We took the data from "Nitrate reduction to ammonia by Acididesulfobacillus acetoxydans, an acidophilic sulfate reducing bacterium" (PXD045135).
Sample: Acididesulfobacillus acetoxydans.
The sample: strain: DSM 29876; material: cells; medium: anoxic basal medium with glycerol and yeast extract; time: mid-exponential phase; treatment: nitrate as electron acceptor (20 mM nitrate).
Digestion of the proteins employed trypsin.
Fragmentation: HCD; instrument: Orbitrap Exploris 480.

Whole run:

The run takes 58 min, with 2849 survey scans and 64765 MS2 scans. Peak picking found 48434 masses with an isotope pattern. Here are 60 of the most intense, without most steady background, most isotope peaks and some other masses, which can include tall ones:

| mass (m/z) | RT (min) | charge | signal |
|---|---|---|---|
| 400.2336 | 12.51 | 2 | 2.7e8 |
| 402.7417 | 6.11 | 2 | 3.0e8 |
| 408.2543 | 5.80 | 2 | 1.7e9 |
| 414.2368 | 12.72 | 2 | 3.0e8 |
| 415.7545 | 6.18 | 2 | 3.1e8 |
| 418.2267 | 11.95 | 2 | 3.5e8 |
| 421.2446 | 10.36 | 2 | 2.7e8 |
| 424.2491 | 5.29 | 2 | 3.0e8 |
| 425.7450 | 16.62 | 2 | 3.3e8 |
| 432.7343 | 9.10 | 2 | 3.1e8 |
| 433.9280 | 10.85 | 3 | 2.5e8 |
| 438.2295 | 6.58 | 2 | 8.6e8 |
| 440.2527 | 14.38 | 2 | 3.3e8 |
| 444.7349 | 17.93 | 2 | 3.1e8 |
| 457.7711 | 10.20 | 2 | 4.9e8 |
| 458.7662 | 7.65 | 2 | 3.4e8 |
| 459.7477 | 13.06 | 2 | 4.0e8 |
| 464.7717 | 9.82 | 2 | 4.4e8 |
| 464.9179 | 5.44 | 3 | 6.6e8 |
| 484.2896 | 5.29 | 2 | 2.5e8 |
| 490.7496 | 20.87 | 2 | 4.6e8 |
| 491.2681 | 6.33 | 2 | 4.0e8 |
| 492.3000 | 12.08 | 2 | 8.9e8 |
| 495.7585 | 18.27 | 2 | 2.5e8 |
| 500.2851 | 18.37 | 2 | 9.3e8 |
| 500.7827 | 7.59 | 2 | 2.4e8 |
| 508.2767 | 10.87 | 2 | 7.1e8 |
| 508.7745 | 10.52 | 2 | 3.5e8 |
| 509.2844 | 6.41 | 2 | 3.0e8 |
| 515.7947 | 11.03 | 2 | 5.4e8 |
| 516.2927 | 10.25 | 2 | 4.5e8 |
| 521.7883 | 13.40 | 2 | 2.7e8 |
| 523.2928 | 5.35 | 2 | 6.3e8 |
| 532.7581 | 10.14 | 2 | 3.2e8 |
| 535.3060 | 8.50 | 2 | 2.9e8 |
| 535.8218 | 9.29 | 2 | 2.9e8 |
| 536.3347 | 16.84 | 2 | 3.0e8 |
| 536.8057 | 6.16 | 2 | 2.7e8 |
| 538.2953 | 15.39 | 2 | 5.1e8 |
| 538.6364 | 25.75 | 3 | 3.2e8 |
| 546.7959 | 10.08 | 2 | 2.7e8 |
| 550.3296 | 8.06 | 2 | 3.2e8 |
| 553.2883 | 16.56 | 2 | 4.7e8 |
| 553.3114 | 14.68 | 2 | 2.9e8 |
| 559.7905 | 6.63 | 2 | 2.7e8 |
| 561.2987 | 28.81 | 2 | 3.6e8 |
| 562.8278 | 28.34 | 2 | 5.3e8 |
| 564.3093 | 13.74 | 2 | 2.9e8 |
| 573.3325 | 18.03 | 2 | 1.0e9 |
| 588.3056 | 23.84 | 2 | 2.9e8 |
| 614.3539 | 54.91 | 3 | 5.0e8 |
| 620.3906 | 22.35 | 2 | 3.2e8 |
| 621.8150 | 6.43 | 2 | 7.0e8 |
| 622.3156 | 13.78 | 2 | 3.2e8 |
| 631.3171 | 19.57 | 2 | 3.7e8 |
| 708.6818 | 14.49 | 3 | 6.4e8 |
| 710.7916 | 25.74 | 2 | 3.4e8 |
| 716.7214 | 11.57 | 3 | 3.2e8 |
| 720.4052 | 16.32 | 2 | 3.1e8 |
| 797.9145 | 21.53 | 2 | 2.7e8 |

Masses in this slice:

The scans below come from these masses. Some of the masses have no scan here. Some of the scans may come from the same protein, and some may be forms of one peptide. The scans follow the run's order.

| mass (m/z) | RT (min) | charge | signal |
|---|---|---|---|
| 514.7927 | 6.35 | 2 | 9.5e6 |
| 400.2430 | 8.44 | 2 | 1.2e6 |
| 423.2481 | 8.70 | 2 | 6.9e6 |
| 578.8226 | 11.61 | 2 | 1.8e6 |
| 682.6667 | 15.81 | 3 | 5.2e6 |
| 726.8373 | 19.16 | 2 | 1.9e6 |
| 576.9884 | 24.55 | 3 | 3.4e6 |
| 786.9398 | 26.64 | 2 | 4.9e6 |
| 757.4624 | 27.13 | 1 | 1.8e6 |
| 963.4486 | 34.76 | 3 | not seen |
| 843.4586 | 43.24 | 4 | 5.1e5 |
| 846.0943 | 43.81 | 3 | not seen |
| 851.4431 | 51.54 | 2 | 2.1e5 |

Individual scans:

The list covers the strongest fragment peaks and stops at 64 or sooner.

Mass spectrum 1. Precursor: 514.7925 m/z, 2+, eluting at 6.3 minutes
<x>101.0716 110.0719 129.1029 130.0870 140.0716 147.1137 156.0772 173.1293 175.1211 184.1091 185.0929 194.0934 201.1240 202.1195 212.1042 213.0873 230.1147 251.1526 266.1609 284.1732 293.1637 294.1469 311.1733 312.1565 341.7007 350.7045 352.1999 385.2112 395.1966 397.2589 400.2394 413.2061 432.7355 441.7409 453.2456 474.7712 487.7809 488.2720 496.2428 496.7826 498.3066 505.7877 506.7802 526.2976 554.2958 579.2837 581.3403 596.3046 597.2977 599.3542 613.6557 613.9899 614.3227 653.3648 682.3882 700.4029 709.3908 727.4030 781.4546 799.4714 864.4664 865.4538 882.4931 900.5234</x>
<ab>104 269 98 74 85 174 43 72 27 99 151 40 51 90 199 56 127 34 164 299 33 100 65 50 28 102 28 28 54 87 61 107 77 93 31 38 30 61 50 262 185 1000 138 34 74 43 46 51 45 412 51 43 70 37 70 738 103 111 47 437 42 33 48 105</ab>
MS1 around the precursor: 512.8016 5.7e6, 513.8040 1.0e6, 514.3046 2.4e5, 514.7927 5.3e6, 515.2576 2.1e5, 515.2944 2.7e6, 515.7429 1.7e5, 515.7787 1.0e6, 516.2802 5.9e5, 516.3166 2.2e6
First choice: QTVTTTLHK
Estimated probability: 99%
Protein: RmlC-like jelly roll fold (DEACI_3798, A0A8S0Y0P6)
Fragment annotation:
101.0716: a1
110.0719: imm H
129.1029: y1-18
130.0870: y1-17
147.1137: y1
173.1293: internal TV-28
201.1240: internal TV
202.1195: a2
212.1042: b2-18
213.0873: b2-17
230.1147: b2
251.1526: internal LH
266.1609: y2-18
284.1732: y2
311.1733: b3-18
312.1565: b3-17
341.7007: y6-18^2
350.7045: y6^2
352.1999: internal TLH
397.2589: y3
400.2394: y7^2
413.2061: b4-17
432.7355: b8-18^2
441.7409: b8^2
453.2456: internal TTLH
498.3066: y4
505.7877: precursor-18^2
581.3403: y5-18
599.3542: y5
614.3227: b6-18
682.3882: y6-18
700.4029: y6
727.4030: b7-18
781.4546: y7-18
799.4714: y7
864.4664: b8-18
865.4538: b8-17
900.5234: y8

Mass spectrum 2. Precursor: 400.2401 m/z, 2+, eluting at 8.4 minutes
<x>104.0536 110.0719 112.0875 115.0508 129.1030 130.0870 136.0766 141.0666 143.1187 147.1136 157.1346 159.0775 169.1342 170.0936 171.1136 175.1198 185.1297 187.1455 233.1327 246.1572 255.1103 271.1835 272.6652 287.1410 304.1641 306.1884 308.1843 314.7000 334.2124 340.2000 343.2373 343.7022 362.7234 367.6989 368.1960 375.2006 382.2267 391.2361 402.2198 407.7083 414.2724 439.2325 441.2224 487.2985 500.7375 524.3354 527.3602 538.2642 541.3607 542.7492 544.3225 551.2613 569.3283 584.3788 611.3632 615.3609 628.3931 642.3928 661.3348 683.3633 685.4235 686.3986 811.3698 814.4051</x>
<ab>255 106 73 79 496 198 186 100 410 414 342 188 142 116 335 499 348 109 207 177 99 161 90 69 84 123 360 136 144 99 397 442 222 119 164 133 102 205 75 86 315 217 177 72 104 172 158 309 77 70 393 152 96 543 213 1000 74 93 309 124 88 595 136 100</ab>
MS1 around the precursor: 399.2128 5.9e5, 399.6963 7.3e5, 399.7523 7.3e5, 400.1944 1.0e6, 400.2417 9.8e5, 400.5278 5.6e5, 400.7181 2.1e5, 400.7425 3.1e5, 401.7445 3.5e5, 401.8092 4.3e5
First choice: GGTGLAPVK
Estimated probability: 99%
Protein: Cytochrome-c3 hydrogenase, gamma subunit (DEACI_4026, A0A8S0VYM7)
Fragment annotation:
115.0508: b2
129.1030: y1-18
130.0870: y1-17
147.1136: y1
255.1103: b4-18
334.2124: y7-18^2
343.2373: y3
362.7234: y8-18^2
368.1960: b5-18
391.2361: precursor-18^2
414.2724: y4
439.2325: b6-18
527.3602: y5
584.3788: y6
685.4235: y7

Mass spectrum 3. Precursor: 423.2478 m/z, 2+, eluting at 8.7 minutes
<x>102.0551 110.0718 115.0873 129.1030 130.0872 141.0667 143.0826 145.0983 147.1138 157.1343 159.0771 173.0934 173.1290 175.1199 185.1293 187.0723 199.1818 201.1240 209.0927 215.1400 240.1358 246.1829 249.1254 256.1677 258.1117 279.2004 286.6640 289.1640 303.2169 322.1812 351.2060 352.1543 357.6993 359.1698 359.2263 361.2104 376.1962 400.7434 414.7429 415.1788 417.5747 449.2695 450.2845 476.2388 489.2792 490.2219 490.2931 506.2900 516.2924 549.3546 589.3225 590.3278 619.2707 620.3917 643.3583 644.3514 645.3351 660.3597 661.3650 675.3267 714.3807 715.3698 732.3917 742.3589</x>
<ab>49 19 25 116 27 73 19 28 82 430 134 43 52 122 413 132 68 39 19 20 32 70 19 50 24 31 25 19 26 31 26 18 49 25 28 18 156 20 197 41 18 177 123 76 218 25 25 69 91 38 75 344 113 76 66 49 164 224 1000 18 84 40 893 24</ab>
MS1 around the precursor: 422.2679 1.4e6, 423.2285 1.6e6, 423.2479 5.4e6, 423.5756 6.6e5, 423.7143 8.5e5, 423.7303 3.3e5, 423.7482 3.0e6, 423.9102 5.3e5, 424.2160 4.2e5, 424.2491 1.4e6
First choice: IAATLSNR
Estimated probability: 99%
Protein: RmlC-like jelly roll fold (DEACI_3798, A0A8S0Y0P6)
Fragment annotation:
115.0873: internal AA-28
143.0826: internal AA
145.0983: internal AT-28
157.1343: a2
173.0934: internal AT
173.1290: internal LS-28
175.1199: y1
185.1293: b2
201.1240: internal LS
215.1400: internal TL
256.1677: b3
286.6640: y5-18^2
289.1640: y2
322.1812: y6-18^2
357.6993: y7-18^2
359.1698: y3-17
376.1962: y3
489.2792: y4
590.3278: y5
643.3583: y6-18
661.3650: y6
715.3698: y7-17
Likely also present: GEAIDDVK (2+, m/z 423.71): y1 147.1138, b2 187.0723, y2 246.1829, b3 258.1117, y3 361.2104, y4 476.2388, y5 589.3225, y6 660.3597

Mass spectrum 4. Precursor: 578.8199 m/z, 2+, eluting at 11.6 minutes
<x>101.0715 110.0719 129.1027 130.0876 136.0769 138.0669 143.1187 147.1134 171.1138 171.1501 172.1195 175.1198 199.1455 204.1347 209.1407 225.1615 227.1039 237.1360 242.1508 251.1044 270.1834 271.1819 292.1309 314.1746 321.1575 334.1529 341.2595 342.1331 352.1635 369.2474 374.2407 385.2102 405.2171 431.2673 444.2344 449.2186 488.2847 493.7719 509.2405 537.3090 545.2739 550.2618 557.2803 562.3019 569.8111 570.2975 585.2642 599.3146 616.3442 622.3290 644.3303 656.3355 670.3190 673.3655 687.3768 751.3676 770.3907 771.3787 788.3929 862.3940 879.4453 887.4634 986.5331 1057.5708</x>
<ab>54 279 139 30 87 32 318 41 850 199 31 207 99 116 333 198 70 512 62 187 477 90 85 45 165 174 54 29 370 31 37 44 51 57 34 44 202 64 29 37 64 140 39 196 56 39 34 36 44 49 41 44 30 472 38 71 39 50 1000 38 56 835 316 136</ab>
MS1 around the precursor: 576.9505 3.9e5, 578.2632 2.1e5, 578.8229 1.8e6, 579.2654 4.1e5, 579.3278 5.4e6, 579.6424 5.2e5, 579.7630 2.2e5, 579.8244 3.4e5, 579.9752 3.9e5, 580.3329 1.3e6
First choice: VAVVDGQGGGIGK
Estimated probability: 99%
Protein: DUF3842 family protein (DEACI_2342, A0A8S0Y364)
Fragment annotation:
101.0715: imm Q
129.1027: y1-18
130.0876: y1-17
143.1187: a2
147.1134: y1
171.1138: b2
171.1501: internal VV-28
172.1195: b2 13C
199.1455: internal VV
204.1347: y2
270.1834: b3
314.1746: internal VVD
369.2474: b4
374.2407: y4
385.2102: internal AVVD
431.2673: y5
444.2344: y10^2
488.2847: y6
493.7719: y11^2
569.8111: precursor-18^2
599.3146: y7-17
616.3442: y7
656.3355: y8-17
673.3655: y8
770.3907: y9-18
788.3929: y9
887.4634: y10
986.5331: y11
1057.5708: y12

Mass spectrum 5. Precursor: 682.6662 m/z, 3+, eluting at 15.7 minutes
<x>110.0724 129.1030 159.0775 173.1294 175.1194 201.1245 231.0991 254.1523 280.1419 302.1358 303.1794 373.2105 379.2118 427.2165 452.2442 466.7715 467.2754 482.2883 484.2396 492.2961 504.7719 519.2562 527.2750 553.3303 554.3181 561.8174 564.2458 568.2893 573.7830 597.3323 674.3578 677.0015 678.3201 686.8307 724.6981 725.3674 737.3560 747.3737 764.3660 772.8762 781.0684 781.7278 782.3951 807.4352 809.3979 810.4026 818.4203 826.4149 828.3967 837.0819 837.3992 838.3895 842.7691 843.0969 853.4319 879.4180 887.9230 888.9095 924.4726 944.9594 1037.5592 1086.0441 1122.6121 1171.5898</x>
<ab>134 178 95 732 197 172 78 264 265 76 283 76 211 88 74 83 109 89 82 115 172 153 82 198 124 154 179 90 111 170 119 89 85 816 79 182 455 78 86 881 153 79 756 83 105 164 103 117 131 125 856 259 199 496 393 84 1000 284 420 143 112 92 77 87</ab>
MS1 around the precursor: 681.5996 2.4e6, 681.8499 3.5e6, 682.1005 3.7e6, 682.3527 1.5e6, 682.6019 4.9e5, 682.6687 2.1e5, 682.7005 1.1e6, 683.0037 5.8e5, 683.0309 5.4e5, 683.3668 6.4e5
First choice: ASLTEATPEAGDRLDTDGAR
Estimated probability: 99%
Protein: Polysulfide reductase, NrfD (DEACI_1724, A0A8S0X6J7)
Fragment annotation:
159.0775: b2
173.1294: internal SL-28
175.1194: y1
201.1245: internal SL
231.0991: internal TE
254.1523: b3-18
302.1358: internal TEA
303.1794: y3
373.2105: b4
452.2442: y8^2
484.2396: b5-18
519.2562: y5
573.7830: y11^2
678.3201: y13-17^2
686.8307: y13^2
737.3560: y14^2
747.3737: y7
764.3660: b15^2
772.8762: y15^2
828.3967: y16-18^2
837.3992: y16^2
887.9230: y17^2
Likely also present: AAHVLKQEMLAAGGDAAVHR (3+, m/z 682.37): b3 280.1419, b4 379.2118, y4 482.2883, b5 492.2961, y8 782.3951, y9 853.4319, y10 924.4726, y11 1037.5592

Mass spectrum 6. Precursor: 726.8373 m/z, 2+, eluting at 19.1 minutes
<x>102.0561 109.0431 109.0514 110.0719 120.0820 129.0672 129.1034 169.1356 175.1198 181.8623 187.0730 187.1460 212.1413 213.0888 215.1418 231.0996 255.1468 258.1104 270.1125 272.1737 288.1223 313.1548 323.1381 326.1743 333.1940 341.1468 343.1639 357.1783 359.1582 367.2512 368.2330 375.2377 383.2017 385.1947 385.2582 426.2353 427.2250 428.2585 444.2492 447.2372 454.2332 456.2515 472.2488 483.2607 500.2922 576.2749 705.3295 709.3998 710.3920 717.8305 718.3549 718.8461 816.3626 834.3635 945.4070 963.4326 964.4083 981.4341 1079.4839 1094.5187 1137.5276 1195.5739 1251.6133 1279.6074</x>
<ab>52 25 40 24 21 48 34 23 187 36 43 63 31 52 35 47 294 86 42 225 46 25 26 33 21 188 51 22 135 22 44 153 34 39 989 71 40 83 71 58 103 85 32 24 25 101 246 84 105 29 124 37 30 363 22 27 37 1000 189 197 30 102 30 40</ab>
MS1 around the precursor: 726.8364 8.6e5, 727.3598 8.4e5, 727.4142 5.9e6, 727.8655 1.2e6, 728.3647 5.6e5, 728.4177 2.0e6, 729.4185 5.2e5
First choice: AGETIFEEENSAR
Estimated probability: 99%
Protein: RmlC-like jelly roll fold (DEACI_3798, A0A8S0Y0P6)
Fragment annotation:
102.0561: imm E
120.0820: imm F
129.0672: b2
175.1198: y1
187.0730: internal GE
187.1460: internal TI-28
213.0888: internal ET-18
215.1418: internal TI
231.0996: internal ET
258.1104: b3
270.1125: internal GET-18
288.1223: internal GET
333.1940: y3
341.1468: b4-18
359.1582: b4
444.2492: a5
447.2372: y4
454.2332: b5-18
472.2488: b5
576.2749: y5
705.3295: y6
717.8305: precursor-18^2
816.3626: y7-18
834.3635: y7
963.4326: y8-18
964.4083: y8-17
981.4341: y8
1094.5187: y9
1195.5739: y10

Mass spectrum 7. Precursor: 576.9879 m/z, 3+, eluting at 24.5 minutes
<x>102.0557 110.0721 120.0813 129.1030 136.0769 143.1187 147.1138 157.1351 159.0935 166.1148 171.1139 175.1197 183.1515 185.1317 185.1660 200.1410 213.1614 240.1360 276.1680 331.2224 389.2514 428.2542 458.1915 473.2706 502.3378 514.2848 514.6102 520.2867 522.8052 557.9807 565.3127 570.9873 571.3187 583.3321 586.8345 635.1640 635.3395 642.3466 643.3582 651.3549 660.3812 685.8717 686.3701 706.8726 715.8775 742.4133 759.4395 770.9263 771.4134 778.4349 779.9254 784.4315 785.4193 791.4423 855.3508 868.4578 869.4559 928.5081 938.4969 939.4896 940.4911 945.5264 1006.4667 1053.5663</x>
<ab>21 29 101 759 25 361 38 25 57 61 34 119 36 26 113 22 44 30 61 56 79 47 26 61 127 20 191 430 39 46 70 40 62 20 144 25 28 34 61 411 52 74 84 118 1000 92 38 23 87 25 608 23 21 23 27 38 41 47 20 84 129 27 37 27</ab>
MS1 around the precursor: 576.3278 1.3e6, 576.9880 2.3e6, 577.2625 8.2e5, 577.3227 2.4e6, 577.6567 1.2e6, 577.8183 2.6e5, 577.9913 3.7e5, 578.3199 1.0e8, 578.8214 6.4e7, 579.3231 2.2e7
First choice: GLKEEQVWVSLERR
Estimated probability: 99%
Protein: Cytochrome-c3 hydrogenase, gamma subunit (DEACI_4026, A0A8S0VYM7)
Fragment annotation:
102.0557: imm E
143.1187: a2
159.0935: imm W
166.1148: y2^2
171.1139: b2
175.1197: y1
331.2224: y2
428.2542: b4
473.2706: y7^2
514.2848: y8-17^2
520.2867: y12^3
522.8052: y8^2
557.9807: y13^3
570.9873: precursor-18^3
571.3187: precursor-17^3
586.8345: y9^2
642.3466: y10-18^2
643.3582: y5-17
651.3549: y10^2
660.3812: y5
706.8726: y11-18^2
715.8775: y11^2
770.9263: y12-18^2
771.4134: y12-17^2
779.9254: y12^2
784.4315: b7
928.5081: y7-17
945.5264: y7

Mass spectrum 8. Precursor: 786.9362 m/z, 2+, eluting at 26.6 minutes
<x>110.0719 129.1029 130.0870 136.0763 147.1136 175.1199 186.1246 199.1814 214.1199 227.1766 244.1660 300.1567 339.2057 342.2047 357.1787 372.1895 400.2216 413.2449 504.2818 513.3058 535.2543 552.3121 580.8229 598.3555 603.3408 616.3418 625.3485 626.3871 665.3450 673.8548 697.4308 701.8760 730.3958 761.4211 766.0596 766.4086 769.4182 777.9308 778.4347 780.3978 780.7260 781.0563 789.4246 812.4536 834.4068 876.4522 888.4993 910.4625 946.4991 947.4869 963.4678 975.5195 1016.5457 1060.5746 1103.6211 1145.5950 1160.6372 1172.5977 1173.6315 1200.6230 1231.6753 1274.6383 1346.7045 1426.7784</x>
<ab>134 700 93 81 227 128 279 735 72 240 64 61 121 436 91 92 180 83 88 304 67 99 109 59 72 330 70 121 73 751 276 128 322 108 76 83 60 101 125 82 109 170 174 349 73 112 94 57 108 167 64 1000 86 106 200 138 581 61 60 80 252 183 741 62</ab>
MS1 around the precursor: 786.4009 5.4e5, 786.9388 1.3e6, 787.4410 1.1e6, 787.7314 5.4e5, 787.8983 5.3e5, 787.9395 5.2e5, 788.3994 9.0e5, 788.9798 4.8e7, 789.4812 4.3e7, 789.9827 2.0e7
Relative to scan 7, the neutral mass is about 156.08 Da lighter. Recurring here: scan 7's y1. Moved by the same mass, divided by the ion's charge: scan 7's y7 to 789.4246 (y6 here), y12^2 to 701.8760 (y11^2 here).
First choice: GLKEEQVWVSLER
Estimated probability: 90%
Protein: Cytochrome-c3 hydrogenase, gamma subunit (DEACI_4026, A0A8S0VYM7)
Fragment annotation:
175.1199: y1
400.2216: y3-17
504.2818: y4
603.3408: y5
701.8760: y11^2
766.4086: b7-18
777.9308: precursor-18^2
778.4347: precursor-18^2 13C
789.4246: y6
888.4993: y7
1016.5457: y8
1145.5950: y9
1274.6383: y10

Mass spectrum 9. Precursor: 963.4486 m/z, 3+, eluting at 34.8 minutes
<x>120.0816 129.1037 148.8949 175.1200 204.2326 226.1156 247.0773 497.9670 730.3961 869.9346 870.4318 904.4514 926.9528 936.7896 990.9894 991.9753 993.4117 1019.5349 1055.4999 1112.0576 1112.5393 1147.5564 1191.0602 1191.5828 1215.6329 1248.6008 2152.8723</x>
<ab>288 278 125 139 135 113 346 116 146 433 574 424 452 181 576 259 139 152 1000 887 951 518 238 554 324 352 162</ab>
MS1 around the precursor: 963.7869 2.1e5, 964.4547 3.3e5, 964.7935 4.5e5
First choice: MDFNSALEQNPAVTVSTEESERFMR
Estimated probability: 90%
Protein: RmlC-like jelly roll fold (DEACI_3798, A0A8S0Y0P6)
Fragment annotation:
120.0816: imm F
175.1200: y1
247.0773: b2
869.9346: y15^2
870.4318: y15^2 13C
926.9528: y16^2
990.9894: y17^2
1055.4999: y18^2
1112.0576: y19^2
1147.5564: y20^2
1191.0602: y21^2

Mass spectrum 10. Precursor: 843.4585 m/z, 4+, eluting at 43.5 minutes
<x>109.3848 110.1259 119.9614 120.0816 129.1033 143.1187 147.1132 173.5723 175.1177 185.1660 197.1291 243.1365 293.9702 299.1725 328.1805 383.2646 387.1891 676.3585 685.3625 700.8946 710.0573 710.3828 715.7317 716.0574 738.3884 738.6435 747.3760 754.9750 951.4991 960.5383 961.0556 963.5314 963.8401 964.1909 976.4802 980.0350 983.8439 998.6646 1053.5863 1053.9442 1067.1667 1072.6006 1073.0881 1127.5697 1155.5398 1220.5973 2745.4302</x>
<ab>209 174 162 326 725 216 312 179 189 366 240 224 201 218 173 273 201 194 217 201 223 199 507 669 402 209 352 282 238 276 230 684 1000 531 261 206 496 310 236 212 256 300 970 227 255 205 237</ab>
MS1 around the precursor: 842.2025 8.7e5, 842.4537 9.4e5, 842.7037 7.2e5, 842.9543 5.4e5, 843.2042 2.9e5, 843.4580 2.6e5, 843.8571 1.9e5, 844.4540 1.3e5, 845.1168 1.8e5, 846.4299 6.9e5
First choice: unidentified

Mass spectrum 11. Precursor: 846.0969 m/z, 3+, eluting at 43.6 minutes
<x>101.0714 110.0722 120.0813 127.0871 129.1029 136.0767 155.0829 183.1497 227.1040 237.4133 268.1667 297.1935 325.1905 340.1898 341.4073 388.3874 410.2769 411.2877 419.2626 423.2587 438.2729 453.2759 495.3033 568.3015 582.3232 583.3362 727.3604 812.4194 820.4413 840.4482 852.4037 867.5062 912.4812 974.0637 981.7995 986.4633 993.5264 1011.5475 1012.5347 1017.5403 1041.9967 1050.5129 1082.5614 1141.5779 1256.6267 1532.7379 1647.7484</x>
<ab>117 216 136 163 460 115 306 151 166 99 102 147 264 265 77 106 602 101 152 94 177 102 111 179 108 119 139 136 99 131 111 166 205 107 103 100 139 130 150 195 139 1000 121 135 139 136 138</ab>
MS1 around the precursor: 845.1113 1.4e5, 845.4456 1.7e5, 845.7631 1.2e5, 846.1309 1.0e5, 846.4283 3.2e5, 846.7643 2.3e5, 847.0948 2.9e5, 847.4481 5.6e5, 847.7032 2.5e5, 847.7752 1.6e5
First choice: unidentified
Part of the spectrum fits: GPIGIPELIDFEDESLETYGKSK (3+, m/z 846.43): b2 155.0829, b3 268.1667, y4 419.2626, b5 438.2729, y5 582.3232, y7 812.4194, y9 1012.5347, y10 1141.5779, y14 1647.7484

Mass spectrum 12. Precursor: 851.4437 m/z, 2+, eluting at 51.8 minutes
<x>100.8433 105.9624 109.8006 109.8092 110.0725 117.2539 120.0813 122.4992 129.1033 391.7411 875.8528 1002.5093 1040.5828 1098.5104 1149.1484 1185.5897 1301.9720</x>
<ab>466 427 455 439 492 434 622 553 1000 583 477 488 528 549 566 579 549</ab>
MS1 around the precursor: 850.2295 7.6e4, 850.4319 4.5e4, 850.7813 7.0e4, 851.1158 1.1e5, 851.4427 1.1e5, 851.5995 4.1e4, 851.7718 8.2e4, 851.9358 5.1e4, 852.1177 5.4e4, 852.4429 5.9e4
First choice: not identified

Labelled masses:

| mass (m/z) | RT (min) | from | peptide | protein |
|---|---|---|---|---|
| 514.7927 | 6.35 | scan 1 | QTVTTTLHK | RmlC-like jelly roll fold (A0A8S0Y0P6) |
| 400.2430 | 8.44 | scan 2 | GGTGLAPVK | Cytochrome-c3 hydrogenase, gamma subunit (A0A8S0VYM7) |
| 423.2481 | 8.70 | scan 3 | IAATLSNR | RmlC-like jelly roll fold (A0A8S0Y0P6) |
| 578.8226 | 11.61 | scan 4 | VAVVDGQGGGIGK | DUF3842 family protein (A0A8S0Y364) |
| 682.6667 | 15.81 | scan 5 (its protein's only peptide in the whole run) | ASLTEATPEAGDRLDTDGAR | Polysulfide reductase, NrfD (A0A8S0X6J7) (rests on one peptide) |
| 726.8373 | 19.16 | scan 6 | AGETIFEEENSAR | RmlC-like jelly roll fold (A0A8S0Y0P6) |
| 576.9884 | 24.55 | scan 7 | GLKEEQVWVSLERR | Cytochrome-c3 hydrogenase, gamma subunit (A0A8S0VYM7) |
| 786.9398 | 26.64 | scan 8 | GLKEEQVWVSLER | Cytochrome-c3 hydrogenase, gamma subunit (A0A8S0VYM7) |
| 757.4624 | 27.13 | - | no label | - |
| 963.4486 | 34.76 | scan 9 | MDFNSALEQNPAVTVSTEESERFMR | RmlC-like jelly roll fold (A0A8S0Y0P6) |
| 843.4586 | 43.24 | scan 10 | no label | - |
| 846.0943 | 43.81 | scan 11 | no label | - |
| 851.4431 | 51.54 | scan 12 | no label | - |

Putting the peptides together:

- Scans 1, 3, 6 and 9: 4 peptides of RmlC-like jelly roll fold (DEACI_3798, A0A8S0Y0P6). These scans cover residues 1-25, 34-46, 124-131 and 190-198 of its 226 residues.
- Scans 2, 7 and 8: 3 peptides of Cytochrome-c3 hydrogenase, gamma subunit (DEACI_4026, A0A8S0VYM7). These scans cover residues 110-118 and 250-263 of its 298 residues.